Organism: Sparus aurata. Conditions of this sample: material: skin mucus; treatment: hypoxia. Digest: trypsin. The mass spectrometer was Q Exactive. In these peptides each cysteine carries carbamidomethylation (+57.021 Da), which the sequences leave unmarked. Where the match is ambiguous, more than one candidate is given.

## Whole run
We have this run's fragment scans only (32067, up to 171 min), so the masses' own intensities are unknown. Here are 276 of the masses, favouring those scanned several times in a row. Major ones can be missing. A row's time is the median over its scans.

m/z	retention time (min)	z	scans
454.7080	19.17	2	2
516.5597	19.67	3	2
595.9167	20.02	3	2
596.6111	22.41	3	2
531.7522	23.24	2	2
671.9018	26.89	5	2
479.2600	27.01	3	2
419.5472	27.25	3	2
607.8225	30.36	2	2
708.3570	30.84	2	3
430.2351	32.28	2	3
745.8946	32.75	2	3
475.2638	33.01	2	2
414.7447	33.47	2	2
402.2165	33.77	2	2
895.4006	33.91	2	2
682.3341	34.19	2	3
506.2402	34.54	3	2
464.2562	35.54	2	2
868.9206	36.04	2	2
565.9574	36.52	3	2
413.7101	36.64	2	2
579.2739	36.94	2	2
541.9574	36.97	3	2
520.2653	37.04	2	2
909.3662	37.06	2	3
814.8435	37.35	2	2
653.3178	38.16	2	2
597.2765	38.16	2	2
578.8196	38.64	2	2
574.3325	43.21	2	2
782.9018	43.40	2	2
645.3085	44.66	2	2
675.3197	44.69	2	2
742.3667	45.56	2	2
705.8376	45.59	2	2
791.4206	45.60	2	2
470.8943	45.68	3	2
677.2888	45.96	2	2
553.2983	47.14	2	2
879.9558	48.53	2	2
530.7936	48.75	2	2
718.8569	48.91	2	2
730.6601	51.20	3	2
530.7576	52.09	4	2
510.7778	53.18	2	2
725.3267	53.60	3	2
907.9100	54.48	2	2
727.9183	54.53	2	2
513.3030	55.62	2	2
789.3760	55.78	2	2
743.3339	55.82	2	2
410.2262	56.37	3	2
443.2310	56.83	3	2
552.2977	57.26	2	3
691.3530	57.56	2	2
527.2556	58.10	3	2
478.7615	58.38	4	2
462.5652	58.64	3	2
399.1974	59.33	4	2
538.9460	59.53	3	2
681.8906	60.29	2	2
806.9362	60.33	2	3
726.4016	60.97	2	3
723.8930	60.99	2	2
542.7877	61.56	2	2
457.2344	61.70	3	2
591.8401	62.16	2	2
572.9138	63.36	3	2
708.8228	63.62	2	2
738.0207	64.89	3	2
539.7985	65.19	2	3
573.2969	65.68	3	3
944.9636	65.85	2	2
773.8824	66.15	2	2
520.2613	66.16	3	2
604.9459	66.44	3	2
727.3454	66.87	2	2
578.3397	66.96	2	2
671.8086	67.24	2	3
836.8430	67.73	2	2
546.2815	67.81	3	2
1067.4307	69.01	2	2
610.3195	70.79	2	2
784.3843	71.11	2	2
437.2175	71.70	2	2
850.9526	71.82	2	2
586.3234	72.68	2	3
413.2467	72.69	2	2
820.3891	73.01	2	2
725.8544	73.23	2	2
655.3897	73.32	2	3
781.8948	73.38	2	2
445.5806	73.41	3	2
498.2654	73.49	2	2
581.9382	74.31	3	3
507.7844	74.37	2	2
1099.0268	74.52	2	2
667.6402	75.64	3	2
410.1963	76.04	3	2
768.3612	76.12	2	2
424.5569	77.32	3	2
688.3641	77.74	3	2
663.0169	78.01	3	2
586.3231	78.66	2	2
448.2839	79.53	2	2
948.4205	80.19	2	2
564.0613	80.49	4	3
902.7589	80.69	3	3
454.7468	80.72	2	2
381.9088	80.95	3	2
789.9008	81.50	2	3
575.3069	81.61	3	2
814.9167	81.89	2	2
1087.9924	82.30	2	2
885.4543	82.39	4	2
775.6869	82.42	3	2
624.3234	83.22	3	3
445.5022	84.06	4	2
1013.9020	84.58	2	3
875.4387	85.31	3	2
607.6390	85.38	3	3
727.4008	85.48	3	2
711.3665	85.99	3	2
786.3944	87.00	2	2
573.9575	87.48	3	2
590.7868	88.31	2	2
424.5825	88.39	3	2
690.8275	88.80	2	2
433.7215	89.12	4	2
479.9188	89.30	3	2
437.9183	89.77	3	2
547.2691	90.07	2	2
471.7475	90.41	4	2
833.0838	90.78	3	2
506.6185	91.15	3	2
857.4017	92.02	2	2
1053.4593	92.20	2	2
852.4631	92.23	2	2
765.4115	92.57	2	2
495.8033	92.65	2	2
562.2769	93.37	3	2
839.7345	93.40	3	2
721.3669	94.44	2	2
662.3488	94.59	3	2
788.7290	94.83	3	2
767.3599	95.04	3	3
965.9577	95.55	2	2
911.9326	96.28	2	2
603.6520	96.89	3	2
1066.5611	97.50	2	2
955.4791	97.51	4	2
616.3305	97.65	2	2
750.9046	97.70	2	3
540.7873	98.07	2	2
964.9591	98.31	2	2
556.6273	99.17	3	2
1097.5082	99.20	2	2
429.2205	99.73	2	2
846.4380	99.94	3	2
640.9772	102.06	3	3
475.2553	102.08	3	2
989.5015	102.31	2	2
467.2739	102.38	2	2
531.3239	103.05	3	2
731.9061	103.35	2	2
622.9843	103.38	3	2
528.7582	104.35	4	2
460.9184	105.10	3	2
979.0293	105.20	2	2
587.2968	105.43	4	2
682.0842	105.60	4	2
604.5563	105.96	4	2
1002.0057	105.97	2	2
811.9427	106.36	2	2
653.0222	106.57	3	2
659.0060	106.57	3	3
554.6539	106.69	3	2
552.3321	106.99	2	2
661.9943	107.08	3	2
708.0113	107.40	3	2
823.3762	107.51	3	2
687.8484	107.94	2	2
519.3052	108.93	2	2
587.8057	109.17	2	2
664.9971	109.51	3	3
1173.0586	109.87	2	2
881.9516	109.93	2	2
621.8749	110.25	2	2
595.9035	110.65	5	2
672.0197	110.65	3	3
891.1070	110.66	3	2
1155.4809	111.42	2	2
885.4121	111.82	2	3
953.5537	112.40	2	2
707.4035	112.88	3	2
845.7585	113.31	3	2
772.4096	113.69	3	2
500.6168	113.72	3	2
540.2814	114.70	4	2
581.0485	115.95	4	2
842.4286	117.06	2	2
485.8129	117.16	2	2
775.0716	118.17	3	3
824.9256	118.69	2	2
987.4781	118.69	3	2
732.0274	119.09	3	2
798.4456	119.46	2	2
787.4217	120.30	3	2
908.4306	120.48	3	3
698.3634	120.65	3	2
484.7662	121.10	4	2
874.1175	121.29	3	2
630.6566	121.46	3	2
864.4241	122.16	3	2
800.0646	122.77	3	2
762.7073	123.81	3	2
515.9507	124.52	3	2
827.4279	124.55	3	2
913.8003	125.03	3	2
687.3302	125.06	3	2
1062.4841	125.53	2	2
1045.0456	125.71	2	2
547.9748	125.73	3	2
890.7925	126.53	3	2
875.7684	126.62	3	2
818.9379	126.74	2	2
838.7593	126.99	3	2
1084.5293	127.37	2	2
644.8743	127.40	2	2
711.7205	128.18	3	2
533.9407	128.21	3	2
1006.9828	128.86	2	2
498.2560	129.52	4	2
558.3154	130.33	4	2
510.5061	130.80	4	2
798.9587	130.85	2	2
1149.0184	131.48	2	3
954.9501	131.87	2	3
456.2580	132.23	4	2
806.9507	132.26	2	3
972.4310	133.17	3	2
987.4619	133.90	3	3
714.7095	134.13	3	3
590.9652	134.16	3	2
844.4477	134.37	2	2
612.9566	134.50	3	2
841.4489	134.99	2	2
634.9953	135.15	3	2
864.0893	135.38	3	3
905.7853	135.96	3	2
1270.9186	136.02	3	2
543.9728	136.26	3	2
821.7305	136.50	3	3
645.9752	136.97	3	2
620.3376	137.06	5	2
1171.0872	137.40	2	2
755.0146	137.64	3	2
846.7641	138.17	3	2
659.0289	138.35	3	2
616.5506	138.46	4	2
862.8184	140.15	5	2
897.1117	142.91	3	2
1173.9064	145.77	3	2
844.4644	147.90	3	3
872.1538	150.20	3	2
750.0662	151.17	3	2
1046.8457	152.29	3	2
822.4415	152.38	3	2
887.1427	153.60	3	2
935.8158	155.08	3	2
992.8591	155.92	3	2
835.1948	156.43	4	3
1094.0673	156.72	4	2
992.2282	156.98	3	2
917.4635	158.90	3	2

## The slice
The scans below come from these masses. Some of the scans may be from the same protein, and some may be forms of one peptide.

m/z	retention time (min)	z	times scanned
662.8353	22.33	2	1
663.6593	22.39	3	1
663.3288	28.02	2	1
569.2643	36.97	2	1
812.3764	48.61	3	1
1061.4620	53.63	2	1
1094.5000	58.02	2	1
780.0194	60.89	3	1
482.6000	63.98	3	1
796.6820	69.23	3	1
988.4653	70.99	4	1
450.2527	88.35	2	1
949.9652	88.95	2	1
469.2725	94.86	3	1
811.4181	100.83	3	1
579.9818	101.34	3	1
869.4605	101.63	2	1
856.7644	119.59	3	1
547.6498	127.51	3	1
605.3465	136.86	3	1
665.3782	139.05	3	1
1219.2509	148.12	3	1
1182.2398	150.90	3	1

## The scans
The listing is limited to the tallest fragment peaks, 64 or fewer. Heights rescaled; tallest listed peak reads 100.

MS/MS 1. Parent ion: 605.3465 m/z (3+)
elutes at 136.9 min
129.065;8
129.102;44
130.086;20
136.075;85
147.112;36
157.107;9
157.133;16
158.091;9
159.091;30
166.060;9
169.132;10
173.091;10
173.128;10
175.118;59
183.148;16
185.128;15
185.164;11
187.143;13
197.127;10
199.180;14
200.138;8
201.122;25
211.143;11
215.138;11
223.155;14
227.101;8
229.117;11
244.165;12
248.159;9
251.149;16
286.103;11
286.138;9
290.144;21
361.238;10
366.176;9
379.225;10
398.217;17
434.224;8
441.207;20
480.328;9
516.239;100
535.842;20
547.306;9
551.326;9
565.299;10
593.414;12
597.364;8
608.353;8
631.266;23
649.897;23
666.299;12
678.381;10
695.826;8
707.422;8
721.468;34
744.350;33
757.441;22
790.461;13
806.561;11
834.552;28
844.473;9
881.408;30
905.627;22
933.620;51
Suggested sequence: RPLILQLVHIDPEDR, probability 0.99
Matched peaks: y1-18 = 157.11; y1-17 = 158.09; y1 = 175.12; int(PL-28) = 183.15; int(ID-28) = 201.12; int(PL) = 211.14; int(HI-28) = 223.16; int(PE) = 227.10; int(ID) = 229.12; int(HI) = 251.15; y2 = 290.14; b6(2+) = 361.24; int(HID) = 366.18; y7(2+) = 441.21; b4 = 480.33; y4 = 516.24; b9(2+) = 535.84; b5 = 593.41; y5 = 631.27; b11(2+) = 649.90; b6 = 721.47; y6 = 744.35; a7 = 806.56; b7 = 834.55; y7 = 881.41; a8 = 905.63; b8 = 933.62

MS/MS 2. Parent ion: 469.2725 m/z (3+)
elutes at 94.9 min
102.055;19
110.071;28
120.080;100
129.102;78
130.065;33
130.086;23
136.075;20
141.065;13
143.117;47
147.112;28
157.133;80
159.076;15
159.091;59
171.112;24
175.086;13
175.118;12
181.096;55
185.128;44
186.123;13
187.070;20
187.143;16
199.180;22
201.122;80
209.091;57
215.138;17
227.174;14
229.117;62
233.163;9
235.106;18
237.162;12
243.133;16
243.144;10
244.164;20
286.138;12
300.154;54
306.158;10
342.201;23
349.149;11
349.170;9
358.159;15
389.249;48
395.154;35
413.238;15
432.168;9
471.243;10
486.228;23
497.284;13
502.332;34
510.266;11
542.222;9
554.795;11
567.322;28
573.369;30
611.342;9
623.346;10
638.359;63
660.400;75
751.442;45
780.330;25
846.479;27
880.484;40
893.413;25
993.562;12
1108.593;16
Suggested sequence: LALDIEIATYRK, probability 0.99
Matched peaks: immonium E = 102.06; y1-18 = 129.10; y1-17 = 130.09; immonium Y = 136.08; y1 = 147.11; a2 = 157.13; b2 = 185.13; int(ALD) = 300.15; int(LDI) = 342.20; int(DIE) = 358.16; b4 = 413.24; int(LDIE) = 471.24; y8(2+) = 497.28; y9(2+) = 554.80; y4 = 567.32; y10(2+) = 611.34; y5 = 638.36; y6 = 751.44; y7 = 880.48; y8 = 993.56; y9 = 1108.59
Another precursor seems to contribute: EPADFWSALGGKK (3+), giving y4 = 389.25; y5 = 502.33; y6 = 573.37; y7 = 660.40; y8 = 846.48

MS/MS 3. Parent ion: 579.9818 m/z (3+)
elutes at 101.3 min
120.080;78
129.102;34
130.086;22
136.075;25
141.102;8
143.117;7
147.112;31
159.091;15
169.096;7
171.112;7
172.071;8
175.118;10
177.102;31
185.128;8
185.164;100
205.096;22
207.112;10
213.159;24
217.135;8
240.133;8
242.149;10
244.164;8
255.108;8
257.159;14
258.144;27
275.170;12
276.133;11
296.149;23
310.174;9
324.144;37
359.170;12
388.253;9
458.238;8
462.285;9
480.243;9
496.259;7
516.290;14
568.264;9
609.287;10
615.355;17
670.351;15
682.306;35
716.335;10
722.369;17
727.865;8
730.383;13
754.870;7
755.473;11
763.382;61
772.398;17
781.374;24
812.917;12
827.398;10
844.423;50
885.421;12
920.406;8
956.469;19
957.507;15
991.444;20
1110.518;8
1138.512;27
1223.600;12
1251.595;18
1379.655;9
Suggested sequence: LVADAVRDEYAFLQK, probability 0.90
Matched peaks: immonium F = 120.08; y1-18 = 129.10; y1-17 = 130.09; immonium Y = 136.08; y1 = 147.11; a2 = 185.16; b2 = 213.16; y2-18 = 257.16; y2-17 = 258.14; y2 = 275.17; y3 = 388.25; y11(2+) = 670.35; y12(2+) = 727.87; y13-17(2+) = 754.87; y13(2+) = 763.38; y14(2+) = 812.92
Another precursor seems to contribute: HWPFNVINDNTRPK (3+), giving y2 = 244.16; b2 = 324.14; b4 = 568.26; y5 = 615.36; b5 = 682.31; y6 = 730.38; b6 = 781.37; y7 = 844.42; y8 = 957.51

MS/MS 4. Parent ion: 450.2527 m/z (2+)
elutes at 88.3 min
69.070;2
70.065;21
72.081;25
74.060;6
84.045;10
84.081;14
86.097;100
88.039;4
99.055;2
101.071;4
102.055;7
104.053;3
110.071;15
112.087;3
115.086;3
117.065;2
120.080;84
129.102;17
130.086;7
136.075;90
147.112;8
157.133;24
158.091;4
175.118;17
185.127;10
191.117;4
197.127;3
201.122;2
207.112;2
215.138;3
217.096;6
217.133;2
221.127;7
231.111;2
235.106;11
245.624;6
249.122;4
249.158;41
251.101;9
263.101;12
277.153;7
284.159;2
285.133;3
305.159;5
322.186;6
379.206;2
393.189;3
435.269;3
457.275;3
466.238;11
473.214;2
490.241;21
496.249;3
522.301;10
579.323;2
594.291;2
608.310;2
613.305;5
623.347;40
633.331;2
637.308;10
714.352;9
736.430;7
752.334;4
Suggested sequence: YLTSLFR, probability 0.99
Matched peaks: immonium T = 74.06; immonium L/I = 86.10; immonium R-17 = 112.09; immonium F = 120.08; immonium Y = 136.08; y1-17 = 158.09; y1 = 175.12; int(LT-18) = 197.13; int(SL) = 201.12; int(LT) = 215.14; a2 = 249.16; b2 = 277.15; y2-17 = 305.16; y2 = 322.19; y3 = 435.27; y4 = 522.30; y5 = 623.35; y6 = 736.43
Another precursor seems to contribute: FDFPSMR (2+), giving b2 = 263.10; y3 = 393.19; y4 = 490.24; y5 = 637.31; y6 = 752.33

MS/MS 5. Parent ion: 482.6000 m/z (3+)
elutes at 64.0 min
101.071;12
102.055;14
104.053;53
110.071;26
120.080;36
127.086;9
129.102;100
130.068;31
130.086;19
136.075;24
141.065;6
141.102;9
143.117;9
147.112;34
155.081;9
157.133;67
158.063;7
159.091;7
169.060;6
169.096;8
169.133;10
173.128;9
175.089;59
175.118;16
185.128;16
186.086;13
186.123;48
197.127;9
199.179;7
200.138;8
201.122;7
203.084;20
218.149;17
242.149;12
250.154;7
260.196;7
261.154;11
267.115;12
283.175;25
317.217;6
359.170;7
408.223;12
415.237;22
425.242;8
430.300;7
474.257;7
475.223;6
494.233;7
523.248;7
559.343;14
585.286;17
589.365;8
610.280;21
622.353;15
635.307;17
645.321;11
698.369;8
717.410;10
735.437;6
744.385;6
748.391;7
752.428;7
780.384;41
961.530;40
Suggested sequence: MAPGKPFSAELVAK, probability 0.99
Matched peaks: immonium E = 102.06; immonium M = 104.05; immonium F = 120.08; y1-18 = 129.10; y1-17 = 130.09; y1 = 147.11; a2 = 175.09; y2-18 = 200.14; y2-17 = 201.12; b2 = 203.08; y2 = 218.15; int(PGK) = 283.18; y3 = 317.22; y12(3+) = 415.24; y4 = 430.30; y5 = 559.34; y12(2+) = 622.35; int(PFSAEL) = 645.32; y7 = 717.41; y9 = 961.53

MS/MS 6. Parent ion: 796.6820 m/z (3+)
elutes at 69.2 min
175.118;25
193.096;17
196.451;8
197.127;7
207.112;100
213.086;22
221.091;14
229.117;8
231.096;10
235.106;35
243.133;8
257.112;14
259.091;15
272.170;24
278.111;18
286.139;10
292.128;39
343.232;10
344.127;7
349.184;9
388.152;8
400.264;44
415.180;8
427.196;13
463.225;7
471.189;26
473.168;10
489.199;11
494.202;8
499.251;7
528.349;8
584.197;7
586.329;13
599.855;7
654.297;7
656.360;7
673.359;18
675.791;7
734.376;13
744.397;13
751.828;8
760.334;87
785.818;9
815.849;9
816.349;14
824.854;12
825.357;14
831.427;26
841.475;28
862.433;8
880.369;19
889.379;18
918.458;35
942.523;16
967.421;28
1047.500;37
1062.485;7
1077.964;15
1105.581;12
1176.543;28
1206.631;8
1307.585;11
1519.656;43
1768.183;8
Suggested sequence: SFGYGVEEPDMEESSASADKPR, probability 0.99
Matched peaks: y1 = 175.12; int(GY-28) = 193.10; a2 = 207.11; int(PD) = 213.09; int(GY) = 221.09; int(VE) = 229.12; int(EE-28) = 231.10; b2 = 235.11; int(EE) = 259.09; y2 = 272.17; int(GYG) = 278.11; int(GVE) = 286.14; b3 = 292.13; int(PDM) = 344.13; y3 = 400.26; int(GVEE) = 415.18; int(EPDM) = 473.17; b5-18 = 494.20; y5 = 586.33; y12(2+) = 654.30; y6 = 673.36; y7 = 744.40; y14-17(2+) = 751.83; y14(2+) = 760.33; y15-18(2+) = 815.85; y15-17(2+) = 816.35; y15(2+) = 824.85; y15(2+) iso1 = 825.36; y8 = 831.43; y16-18(2+) = 880.37; y16(2+) = 889.38; y9 = 918.46; y18(2+) = 967.42; y10 = 1047.50; y11 = 1176.54; y12 = 1307.59; y14 = 1519.66

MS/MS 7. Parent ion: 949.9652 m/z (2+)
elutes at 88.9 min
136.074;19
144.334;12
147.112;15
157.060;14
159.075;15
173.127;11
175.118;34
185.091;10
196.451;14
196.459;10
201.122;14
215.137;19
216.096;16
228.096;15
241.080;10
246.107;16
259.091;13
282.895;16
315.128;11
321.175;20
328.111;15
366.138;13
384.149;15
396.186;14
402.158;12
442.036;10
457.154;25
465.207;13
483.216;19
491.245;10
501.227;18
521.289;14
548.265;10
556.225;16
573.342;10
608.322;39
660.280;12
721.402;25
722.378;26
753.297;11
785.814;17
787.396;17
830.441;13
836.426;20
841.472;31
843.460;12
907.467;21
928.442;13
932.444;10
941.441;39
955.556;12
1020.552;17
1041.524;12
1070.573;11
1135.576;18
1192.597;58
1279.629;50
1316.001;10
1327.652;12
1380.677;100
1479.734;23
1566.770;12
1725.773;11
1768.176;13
Suggested sequence: TGSSSVTSGDLADISSLSSK, probability 0.99
Matched peaks: y1 = 147.11; b2 = 159.08; int(VT-28) = 173.13; int(VT) = 201.12; b3-18 = 228.10; b3 = 246.11; b4-18 = 315.13; y3 = 321.18; b5-18 = 402.16; b6-18 = 501.23; y5 = 521.29; y6 = 608.32; y7 = 721.40; y8 = 836.43; y9 = 907.47; precursor-17(2+) = 941.44; y10 = 1020.55; y11 = 1135.58; y12 = 1192.60; y13 = 1279.63; y14 = 1380.68; y15 = 1479.73; y16 = 1566.77

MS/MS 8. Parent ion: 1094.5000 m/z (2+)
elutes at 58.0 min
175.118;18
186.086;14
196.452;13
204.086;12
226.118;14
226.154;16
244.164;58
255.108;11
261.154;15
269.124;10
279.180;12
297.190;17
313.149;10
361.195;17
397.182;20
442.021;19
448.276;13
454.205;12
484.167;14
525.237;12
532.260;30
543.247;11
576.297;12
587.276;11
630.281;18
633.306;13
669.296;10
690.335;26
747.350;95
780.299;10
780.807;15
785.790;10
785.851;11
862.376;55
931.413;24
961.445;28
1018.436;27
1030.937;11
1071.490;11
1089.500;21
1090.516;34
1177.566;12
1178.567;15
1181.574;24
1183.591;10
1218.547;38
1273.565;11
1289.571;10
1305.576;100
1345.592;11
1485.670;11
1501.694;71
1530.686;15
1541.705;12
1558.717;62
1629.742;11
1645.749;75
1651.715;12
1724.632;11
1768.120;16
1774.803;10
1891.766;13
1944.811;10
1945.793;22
Suggested sequence: AAAGGSQSGPVSEQVDGGTGNWR, probability 0.99
Matched peaks: y1 = 175.12; int(AGG) = 186.09; y2 = 361.20; b6-18 = 397.18; b7-18 = 525.24; y4 = 532.26; b7 = 543.25; b8 = 630.28; y5 = 633.31; b9-18 = 669.30; y6 = 690.34; y7 = 747.35; y8 = 862.38; y9 = 961.45; y10-18 = 1071.49; y10 = 1089.50; y11 = 1218.55; y12 = 1305.58; y14 = 1501.69; y15 = 1558.72; y16 = 1645.75

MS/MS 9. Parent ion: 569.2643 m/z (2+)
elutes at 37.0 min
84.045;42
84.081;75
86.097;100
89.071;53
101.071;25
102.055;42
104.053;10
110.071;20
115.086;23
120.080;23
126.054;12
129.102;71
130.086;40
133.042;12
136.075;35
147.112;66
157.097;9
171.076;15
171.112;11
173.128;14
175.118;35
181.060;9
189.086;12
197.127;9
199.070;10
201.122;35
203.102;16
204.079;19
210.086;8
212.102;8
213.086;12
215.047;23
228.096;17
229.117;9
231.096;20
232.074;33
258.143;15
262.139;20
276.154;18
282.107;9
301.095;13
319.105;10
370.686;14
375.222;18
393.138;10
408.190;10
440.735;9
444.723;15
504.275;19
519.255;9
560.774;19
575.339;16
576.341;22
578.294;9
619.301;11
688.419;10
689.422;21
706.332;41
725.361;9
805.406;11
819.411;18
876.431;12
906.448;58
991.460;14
Suggested sequence: ACSLSDSIER, probability 0.99
Matched peaks: immonium E-18 = 84.05; immonium L/I = 86.10; immonium E = 102.06; immonium C(cam) = 133.04; y1 = 175.12; a2 = 204.08; b2 = 232.07; b3-18 = 301.10; b3 = 319.11; y8-18(2+) = 444.72; y4 = 504.28; y5 = 619.30; y6 = 706.33; y7 = 819.41; y8 = 906.45

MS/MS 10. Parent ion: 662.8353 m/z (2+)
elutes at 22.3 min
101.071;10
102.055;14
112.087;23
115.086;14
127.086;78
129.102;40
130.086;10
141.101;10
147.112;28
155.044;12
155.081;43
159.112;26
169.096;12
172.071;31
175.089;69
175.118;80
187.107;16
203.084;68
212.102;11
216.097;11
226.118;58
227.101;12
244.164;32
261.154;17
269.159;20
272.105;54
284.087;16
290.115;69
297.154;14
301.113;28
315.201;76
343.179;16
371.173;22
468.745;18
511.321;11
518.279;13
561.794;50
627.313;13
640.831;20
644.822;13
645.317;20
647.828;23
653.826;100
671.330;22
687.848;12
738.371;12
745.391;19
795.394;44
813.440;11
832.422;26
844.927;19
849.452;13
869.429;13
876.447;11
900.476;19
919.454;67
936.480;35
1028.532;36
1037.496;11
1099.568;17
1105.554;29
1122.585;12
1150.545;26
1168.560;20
Suggested sequence: AMSVSSSSSGIRR, probability 0.99
Matched peaks: immonium R-17 = 112.09; int(SV-28) = 159.11; int(SV-18) = 169.10; a2 = 175.09; y1 = 175.12; int(SV) = 187.11; b2 = 203.08; b3-18 = 272.11; b3 = 290.12; b4-18 = 371.17; y9(2+) = 468.75; y10(2+) = 518.28; y11(2+) = 561.79; y12(2+) = 627.31; precursor-18(2+) = 653.83; y7-17 = 745.39; y8-17 = 832.42; y8 = 849.45; y9-17 = 919.45; y9 = 936.48; y11-17 = 1105.55; y11 = 1122.59; b12 = 1150.55

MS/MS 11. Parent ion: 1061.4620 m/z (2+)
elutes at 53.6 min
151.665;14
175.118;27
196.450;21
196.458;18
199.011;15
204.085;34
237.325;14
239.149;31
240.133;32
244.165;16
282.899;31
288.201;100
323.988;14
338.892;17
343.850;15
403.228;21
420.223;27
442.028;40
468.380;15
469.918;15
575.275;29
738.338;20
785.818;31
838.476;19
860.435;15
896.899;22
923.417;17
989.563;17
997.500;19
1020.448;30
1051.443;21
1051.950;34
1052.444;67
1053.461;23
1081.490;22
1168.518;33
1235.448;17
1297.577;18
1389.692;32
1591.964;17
Suggested sequence: QKYEEM[Oxidation]QSSAGQYGDDLR isolated at M+1, probability 0.90; or QKYEEM[Oxidation]Q[Deamidated]SSAGQYGDDLR, probability 0.05
The 1 Da shift has two readings: isotope or deamidation.
Matched peaks, taking the likeliest candidate: y1 = 175.12; b2-18 = 239.15; b2-17 = 240.13; y2 = 288.20; y3 = 403.23; b3 = 420.22; y5 = 575.28; y6 = 738.34; y8 = 923.42; precursor-18(2+) = 1051.95; precursor-17(2+) = 1052.44; y10 = 1081.49; y11 = 1168.52

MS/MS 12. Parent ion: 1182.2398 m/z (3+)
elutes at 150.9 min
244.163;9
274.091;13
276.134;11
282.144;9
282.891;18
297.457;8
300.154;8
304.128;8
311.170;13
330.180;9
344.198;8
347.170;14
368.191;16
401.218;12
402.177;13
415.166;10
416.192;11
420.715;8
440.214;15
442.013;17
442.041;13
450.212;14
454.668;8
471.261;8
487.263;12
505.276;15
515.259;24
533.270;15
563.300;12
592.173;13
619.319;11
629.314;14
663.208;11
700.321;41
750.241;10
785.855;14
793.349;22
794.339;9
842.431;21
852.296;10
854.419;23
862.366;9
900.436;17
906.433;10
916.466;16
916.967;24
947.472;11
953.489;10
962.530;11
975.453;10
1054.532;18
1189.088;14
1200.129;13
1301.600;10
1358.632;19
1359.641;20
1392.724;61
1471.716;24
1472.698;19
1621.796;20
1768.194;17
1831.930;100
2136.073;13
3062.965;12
Suggested sequence: AFQSVFETVASPGSPYYQLLGCLQSIHQDTSL isolated at M+1, probability 0.85
Matched peaks: b3 = 347.17; int(CLQ) = 402.18; b4-18 = 416.19; a5 = 505.28; b5-18 = 515.26; b5 = 533.27; y6 = 700.32; y8 = 900.44; y21(2+) = 1189.09; y11 = 1301.60; y12 = 1358.63; y25-17(2+) = 1359.64; y13 = 1471.72; y18 = 2136.07

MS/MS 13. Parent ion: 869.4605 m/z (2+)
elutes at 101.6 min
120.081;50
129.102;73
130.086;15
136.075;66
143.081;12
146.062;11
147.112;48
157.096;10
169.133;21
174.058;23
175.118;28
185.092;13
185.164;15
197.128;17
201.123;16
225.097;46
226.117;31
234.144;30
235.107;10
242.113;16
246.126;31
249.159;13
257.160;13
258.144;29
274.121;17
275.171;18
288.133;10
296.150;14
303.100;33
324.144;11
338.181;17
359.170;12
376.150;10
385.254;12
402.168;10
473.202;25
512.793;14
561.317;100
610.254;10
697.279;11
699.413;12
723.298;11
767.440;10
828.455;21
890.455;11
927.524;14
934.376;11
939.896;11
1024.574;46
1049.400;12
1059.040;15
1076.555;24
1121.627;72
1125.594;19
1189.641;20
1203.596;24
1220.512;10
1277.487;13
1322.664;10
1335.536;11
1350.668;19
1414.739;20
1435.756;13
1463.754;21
Suggested sequence: LVADAVRDEYAFLQK, probability 0.90
Matched peaks: immonium F = 120.08; y1-18 = 129.10; y1-17 = 130.09; immonium Y = 136.08; y1 = 147.11; a2 = 185.16; y2-18 = 257.16; y2-17 = 258.14; y2 = 275.17; b11 = 1203.60; y11-17 = 1322.66; b12 = 1350.67; a13 = 1435.76; b13 = 1463.75

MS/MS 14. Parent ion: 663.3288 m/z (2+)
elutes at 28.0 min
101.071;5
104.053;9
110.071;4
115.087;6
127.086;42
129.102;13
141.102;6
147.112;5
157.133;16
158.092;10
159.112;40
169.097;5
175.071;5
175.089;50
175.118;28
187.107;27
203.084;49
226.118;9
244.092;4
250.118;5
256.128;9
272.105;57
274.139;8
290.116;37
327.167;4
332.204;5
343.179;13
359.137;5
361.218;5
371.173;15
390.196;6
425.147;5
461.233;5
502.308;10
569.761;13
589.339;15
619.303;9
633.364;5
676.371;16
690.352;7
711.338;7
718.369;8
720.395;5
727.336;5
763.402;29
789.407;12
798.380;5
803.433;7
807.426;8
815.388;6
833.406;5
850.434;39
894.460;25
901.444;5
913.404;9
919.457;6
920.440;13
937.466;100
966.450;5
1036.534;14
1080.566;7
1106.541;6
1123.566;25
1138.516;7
Relative to scan 10, the neutral mass is about 0.99 Da heavier. The peaks in common include that scan's b2, b3 and y1. Shifted by that mass: that scan's y8 to 850.43, y9 to 937.47, y11 to 1123.57.
Suggested sequence: AMSVSSSSSGIR[Deamidated]R, probability 0.90
Matched peaks: immonium M = 104.05; y1-17 = 158.09; int(SV-28) = 159.11; int(SV-18) = 169.10; int(SS) = 175.07; a2 = 175.09; y1 = 175.12; int(SV) = 187.11; b2 = 203.08; int(SVS-18) = 256.13; b3-18 = 272.11; int(SVS) = 274.14; b3 = 290.12; y2 = 332.20; b4-18 = 371.17; y4 = 502.31; y5 = 589.34; y6 = 676.37; y7 = 763.40; y8-17 = 833.41; y8 = 850.43; y9-18 = 919.46; y9-17 = 920.44; y9 = 937.47; y10 = 1036.53; y11-17 = 1106.54; y11 = 1123.57

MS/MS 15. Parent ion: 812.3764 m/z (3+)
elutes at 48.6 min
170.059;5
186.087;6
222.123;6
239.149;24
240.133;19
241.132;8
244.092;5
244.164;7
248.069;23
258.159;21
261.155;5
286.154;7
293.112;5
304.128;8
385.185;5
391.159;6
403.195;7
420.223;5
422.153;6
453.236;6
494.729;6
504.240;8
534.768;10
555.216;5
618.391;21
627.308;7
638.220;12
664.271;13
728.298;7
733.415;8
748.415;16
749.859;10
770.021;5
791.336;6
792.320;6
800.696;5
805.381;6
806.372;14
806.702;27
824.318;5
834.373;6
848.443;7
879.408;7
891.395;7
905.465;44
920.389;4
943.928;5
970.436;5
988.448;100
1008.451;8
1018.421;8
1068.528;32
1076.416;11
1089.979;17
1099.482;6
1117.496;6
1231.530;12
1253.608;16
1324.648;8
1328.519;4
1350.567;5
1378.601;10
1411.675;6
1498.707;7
Suggested sequence: QKYEEMQSSAGQYGDDLRTTK, probability 0.99
Matched peaks: int(GQ) = 186.09; b2-18 = 239.15; b2-17 = 240.13; int(YE) = 293.11; b3-17 = 403.20; b3 = 420.22; int(YEE) = 422.15; y8(2+) = 453.24; y9(2+) = 534.77; y5 = 618.39; y11(2+) = 627.31; y6 = 733.42; y14(2+) = 749.86; b6-18 = 791.34; b6-17 = 792.32; y15-17(2+) = 805.38; precursor-18(3+) = 806.37; precursor-17(3+) = 806.70; y7 = 848.44; y16(2+) = 879.41; y8 = 905.47; y17(2+) = 943.93; y18(2+) = 1008.45; y9 = 1068.53; y19(2+) = 1089.98; y11 = 1253.61; y12 = 1324.65; b12-17 = 1350.57; y13 = 1411.68; y14 = 1498.71

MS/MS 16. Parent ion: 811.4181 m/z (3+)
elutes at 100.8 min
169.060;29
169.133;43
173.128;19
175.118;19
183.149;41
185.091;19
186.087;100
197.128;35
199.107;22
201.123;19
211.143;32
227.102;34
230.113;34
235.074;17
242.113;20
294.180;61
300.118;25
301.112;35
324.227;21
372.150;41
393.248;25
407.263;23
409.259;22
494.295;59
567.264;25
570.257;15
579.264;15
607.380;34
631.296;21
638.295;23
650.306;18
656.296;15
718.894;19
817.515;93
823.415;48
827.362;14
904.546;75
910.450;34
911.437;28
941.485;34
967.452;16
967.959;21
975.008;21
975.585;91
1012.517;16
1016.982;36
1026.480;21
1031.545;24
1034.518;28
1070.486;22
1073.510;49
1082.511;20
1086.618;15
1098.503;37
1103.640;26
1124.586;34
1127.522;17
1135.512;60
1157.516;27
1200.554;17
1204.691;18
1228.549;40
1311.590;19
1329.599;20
Suggested sequence: NADALQDRDASATQASPIITVFK, probability 0.99
Matched peaks: b2-17 = 169.06; int(TV-28) = 173.13; int(PI-28) = 183.15; int(SP) = 185.09; b2 = 186.09; y3(2+) = 197.13; int(TV) = 201.12; int(PI) = 211.14; int(TQ) = 230.11; y2 = 294.18; b3 = 301.11; int(PII) = 324.23; b4 = 372.15; y3 = 393.25; y7(2+) = 409.26; y4 = 494.30; b11-18(2+) = 570.26; b11(2+) = 579.26; y5 = 607.38; b13-18(2+) = 656.30; y7 = 817.52; y8 = 904.55; y9 = 975.59; b10 = 1070.49; y10-17 = 1086.62; y10 = 1103.64; b11 = 1157.52; a12 = 1200.55; y11 = 1204.69; b12 = 1228.55; b13-18 = 1311.59; b13 = 1329.60

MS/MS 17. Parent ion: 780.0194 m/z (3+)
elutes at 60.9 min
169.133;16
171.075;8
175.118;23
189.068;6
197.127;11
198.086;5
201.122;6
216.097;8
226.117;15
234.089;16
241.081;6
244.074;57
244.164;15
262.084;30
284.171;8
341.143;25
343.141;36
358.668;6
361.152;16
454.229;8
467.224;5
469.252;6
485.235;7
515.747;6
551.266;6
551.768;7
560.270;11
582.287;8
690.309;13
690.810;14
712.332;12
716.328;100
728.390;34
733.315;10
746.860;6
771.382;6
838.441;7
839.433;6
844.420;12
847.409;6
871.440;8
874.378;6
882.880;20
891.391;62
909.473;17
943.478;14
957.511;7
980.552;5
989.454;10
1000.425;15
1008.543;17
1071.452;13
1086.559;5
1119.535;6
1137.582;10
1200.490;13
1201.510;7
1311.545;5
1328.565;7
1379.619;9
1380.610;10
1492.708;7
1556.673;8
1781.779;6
Suggested sequence: CTVPVPQDLQEACQNENAHK, probability 0.99
Matched peaks: a2 = 234.09; b2-18 = 244.07; b2 = 262.08; y2 = 284.17; int(PQD) = 341.14; b3-18 = 343.14; b3 = 361.15; int(PQDL) = 454.23; y4 = 469.25; int(QDLQ) = 485.24; int(PQDLQ) = 582.29; y6 = 712.33; y15-17(2+) = 882.88; y15(2+) = 891.39; y17(2+) = 989.45; y8 = 1000.43; y9 = 1071.45; y10 = 1200.49; y11-17 = 1311.55; y11 = 1328.57; y13 = 1556.67; y15 = 1781.78
Another precursor seems to contribute: ICANHHITTAMELKPNAGSDR (3+), giving y1 = 175.12; y7 = 716.33; b6 = 733.32; y8 = 844.42; y9 = 957.51; b10 = 1119.54; b12 = 1379.62

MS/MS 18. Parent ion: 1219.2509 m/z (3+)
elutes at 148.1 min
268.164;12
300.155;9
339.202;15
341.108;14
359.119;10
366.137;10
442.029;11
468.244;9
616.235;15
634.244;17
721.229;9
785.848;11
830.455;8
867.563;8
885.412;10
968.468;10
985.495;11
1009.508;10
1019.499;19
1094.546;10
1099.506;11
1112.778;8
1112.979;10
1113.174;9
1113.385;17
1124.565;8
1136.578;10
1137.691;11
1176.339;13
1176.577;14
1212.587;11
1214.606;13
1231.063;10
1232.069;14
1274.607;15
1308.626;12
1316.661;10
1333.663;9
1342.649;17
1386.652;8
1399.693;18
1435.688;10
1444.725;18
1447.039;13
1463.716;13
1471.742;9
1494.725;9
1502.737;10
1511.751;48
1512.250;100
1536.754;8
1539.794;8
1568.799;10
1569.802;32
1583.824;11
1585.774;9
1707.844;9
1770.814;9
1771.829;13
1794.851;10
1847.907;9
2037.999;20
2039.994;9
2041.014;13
Suggested sequence: GEGDQFPQLEFEQLPFSHPLFIMYSSGTTGAPK, probability 0.90
Matched peaks: int(PQL) = 339.20; b4-18 = 341.11; b4 = 359.12; int(PQLE) = 468.24; b6-18 = 616.24; b6 = 634.24; y10 = 968.47; y19(2+) = 1019.50; y11 = 1099.51; y12 = 1212.59; y24(2+) = 1342.65; y27-18(2+) = 1502.74; y27(2+) = 1511.75; y27(2+) iso1 = 1512.25; y15 = 1569.80; y19 = 2038.00

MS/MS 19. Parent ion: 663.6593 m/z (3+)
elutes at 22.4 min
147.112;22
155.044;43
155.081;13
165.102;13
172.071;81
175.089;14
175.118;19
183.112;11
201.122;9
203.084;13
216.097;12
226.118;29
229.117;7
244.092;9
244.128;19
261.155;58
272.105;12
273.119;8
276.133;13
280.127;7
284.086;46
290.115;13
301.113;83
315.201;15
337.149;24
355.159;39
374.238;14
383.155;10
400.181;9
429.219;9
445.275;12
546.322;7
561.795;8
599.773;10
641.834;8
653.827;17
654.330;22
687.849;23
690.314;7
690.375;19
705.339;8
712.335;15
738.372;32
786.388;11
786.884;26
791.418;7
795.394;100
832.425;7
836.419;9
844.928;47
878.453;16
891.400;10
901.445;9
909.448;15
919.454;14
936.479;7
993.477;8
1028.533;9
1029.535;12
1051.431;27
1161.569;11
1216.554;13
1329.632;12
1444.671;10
Suggested sequence: GNEVNTGRPADSTGSTAINK, probability 0.99
Matched peaks: y1 = 147.11; b2-17 = 155.04; b2 = 172.07; int(EV-28) = 201.12; int(NT) = 216.10; int(EV) = 229.12; int(NE) = 244.09; y2-17 = 244.13; y2 = 261.16; a3 = 273.12; b3-17 = 284.09; b3 = 301.11; y3 = 374.24; b4-17 = 383.16; b4 = 400.18; int(NTGR) = 429.22; y4 = 445.28; y5 = 546.32; b12(2+) = 599.77; y14(2+) = 687.85; y7 = 690.38; y15(2+) = 738.37; y16-18(2+) = 786.39; y16-17(2+) = 786.88; y8 = 791.42; y16(2+) = 795.39; y17-17(2+) = 836.42; y17(2+) = 844.93; y9 = 878.45; y18(2+) = 909.45; y10 = 993.48; y12 = 1161.57

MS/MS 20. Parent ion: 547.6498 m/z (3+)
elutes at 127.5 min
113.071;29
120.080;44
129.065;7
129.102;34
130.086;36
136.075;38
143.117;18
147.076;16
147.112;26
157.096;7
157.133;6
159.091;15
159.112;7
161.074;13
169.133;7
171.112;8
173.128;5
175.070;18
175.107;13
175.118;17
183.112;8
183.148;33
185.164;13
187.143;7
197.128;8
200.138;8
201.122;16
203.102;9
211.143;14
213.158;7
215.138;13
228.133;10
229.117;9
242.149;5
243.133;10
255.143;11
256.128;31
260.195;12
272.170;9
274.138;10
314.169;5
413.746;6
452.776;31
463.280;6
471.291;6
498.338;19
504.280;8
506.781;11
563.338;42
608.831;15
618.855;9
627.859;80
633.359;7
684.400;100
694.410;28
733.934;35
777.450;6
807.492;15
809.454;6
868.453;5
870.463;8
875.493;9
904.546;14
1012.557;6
Suggested sequence: SSVLESLVGRDILPR, probability 0.95
Matched peaks: a2 = 147.08; b2 = 175.07; y1 = 175.12; y2-17 = 255.14; b3-18 = 256.13; y2 = 272.17; b3 = 274.14; y7(2+) = 413.75; y8(2+) = 463.28; y4 = 498.34; y10(2+) = 563.34; y11-18(2+) = 618.86; y11(2+) = 627.86; y12(2+) = 684.40; y13(2+) = 733.93; y14(2+) = 777.45; y7-17 = 809.45

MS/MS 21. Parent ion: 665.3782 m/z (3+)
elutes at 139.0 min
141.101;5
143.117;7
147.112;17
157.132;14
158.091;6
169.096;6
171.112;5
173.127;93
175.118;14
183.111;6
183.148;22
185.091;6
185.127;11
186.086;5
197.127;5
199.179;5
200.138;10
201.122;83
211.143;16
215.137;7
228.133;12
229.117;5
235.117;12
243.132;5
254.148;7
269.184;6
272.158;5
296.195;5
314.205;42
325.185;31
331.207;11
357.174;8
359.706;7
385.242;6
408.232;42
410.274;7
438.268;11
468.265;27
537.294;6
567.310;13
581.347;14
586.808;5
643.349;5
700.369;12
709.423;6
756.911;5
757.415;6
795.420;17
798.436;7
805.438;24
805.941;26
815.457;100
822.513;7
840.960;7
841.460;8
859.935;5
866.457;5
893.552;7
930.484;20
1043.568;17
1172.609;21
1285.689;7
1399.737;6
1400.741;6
Suggested sequence: SLLAPLNLEIDPHIHGVR, probability 0.99
Matched peaks: int(AP-28) = 141.10; int(LA-28) = 157.13; y1-17 = 158.09; int(AP) = 169.10; a2 = 173.13; y1 = 175.12; b2-18 = 183.11; int(PL-28) = 183.15; int(LA) = 185.13; int(LN-28) = 200.14; b2 = 201.12; int(PL) = 211.14; int(LE-28) = 215.14; int(LN) = 228.13; int(ID) = 229.12; int(PH) = 235.12; int(LE) = 243.13; b3-18 = 296.20; b3 = 314.21; int(PLN) = 325.19; y3 = 331.21; int(NLE) = 357.17; y6(2+) = 359.71; b4 = 385.24; y7(2+) = 408.23; int(PLNL) = 438.27; y4 = 468.27; int(PLNLE) = 567.31; y5 = 581.35; y10(2+) = 586.81; y11(2+) = 643.35; y12(2+) = 700.37; b7 = 709.42; y13(2+) = 756.91; y13(2+) iso1 = 757.42; y7-17 = 798.44; y14(2+) = 805.44; y14(2+) iso1 = 805.94; y7 = 815.46; y15(2+) = 840.96; y15(2+) iso1 = 841.46; y8 = 930.48; y9 = 1043.57; y10 = 1172.61; y11 = 1285.69; y12 = 1399.74; y12 iso1 = 1400.74

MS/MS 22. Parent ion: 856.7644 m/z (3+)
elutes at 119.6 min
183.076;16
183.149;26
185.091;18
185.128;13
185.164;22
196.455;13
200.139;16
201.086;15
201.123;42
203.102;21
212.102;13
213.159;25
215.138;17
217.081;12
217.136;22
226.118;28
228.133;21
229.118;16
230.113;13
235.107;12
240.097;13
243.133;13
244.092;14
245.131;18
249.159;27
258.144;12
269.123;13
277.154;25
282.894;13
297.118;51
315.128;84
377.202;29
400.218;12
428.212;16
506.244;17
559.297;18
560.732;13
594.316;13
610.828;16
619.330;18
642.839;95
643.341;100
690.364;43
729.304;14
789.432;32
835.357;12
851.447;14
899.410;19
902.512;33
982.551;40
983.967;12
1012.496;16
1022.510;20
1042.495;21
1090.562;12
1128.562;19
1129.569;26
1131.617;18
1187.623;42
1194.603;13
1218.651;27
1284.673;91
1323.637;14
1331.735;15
Suggested sequence: TTMASSQQSSEVLSTQLVALETEK, probability 0.90
Matched peaks: b2-18 = 185.09; b2 = 203.10; y2-18 = 258.14; y3 = 377.20; y4 = 506.24; y5 = 619.33; y6 = 690.36; y7 = 789.43; b8 = 835.36; y8 = 902.51; y10 = 1131.62; y11 = 1218.65; y12 = 1331.74

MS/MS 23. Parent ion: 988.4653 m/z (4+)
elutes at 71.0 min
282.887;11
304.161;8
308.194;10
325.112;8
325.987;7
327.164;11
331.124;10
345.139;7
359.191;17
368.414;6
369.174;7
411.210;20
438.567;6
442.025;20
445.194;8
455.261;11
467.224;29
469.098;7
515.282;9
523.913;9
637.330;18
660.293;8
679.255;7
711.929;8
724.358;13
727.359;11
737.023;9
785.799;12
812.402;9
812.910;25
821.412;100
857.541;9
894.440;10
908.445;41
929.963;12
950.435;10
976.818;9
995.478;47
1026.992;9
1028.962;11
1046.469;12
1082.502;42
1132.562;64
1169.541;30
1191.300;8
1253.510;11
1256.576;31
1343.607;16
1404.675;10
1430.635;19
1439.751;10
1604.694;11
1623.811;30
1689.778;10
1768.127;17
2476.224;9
Suggested sequence: unidentified

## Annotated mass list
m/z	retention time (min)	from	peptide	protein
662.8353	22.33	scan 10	AMSVSSSSSGIRR	Keratin 4 (A0A671XAX9) (or a close relative)
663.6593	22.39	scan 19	GNEVNTGRPADSTGSTAINK	HTT
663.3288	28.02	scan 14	AMSVSSSSSGIR[Deamidated]R	Keratin 4 (A0A671XAX9) (or a close relative)
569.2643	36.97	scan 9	ACSLSDSIER	OSBPL2
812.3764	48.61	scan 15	QKYEEMQSSAGQYGDDLRTTK	Keratin 4 (A0A671XAX9) (or a close relative)
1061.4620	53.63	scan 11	QKYEEM[Oxidation]QSSAGQYGDDLR isolated at M+1	Keratin 4 (A0A671XAX9) (or a close relative)
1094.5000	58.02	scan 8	AAAGGSQSGPVSEQVDGGTGNWR	DNM1L
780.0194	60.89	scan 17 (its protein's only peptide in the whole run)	CTVPVPQDLQEACQNENAHK	FXR1 (rests on one peptide)
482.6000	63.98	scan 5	MAPGKPFSAELVAK	AACS
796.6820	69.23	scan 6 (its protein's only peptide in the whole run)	SFGYGVEEPDMEESSASADKPR	rragcb (rests on one peptide)
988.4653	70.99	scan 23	unknown	-
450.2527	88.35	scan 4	YLTSLFR	CASP3
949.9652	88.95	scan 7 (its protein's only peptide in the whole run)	TGSSSVTSGDLADISSLSSK	TP53BP1 (rests on one peptide)
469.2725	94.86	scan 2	LALDIEIATYRK	Keratin 4 (A0A671XAX9) (or a close relative)
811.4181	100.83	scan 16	NADALQDRDASATQASPIITVFK	TSNAX
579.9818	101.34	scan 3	LVADAVRDEYAFLQK	DNM1L
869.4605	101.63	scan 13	LVADAVRDEYAFLQK	DNM1L
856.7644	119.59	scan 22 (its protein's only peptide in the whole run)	TTMASSQQSSEVLSTQLVALETEK	HIP1 (rests on one peptide)
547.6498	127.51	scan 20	SSVLESLVGRDILPR	DNM1L
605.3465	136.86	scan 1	RPLILQLVHIDPEDR	DNM1L
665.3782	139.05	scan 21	SLLAPLNLEIDPHIHGVR	Keratin 4 (A0A671XAX9) (or a close relative)
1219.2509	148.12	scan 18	GEGDQFPQLEFEQLPFSHPLFIMYSSGTTGAPK	AACS
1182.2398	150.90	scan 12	AFQSVFETVASPGSPYYQLLGCLQSIHQDTSL isolated at M+1	HTT

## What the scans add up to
- Scans 1, 3, 8, 13 and 20: 4 peptides of Dynamin-1-like protein (DNM1L, A0A671VEB2). These scans cover residues 39-53, 61-75, 266-280 and 563-585 of its 728 residues.
- Scans 2, 10, 11, 14, 15 and 21: 5 peptides of Keratin 4 (LOC115583917, A0A671XAX9). These scans cover residues 8-20, 92-109, 305-325 and 403-414 of its 484 residues.
- Scans 5 and 18: 2 peptides of Acetoacetyl-CoA synthetase (AACS, A0A671VLG2). These scans cover residues 270-302 and 593-606 of its 676 residues.
- Scans 12 and 19: 2 peptides of Huntingtin (HTT, A0A671YLK0). These scans cover residues 1176-1195 and 3099-3130 of its 3130 residues.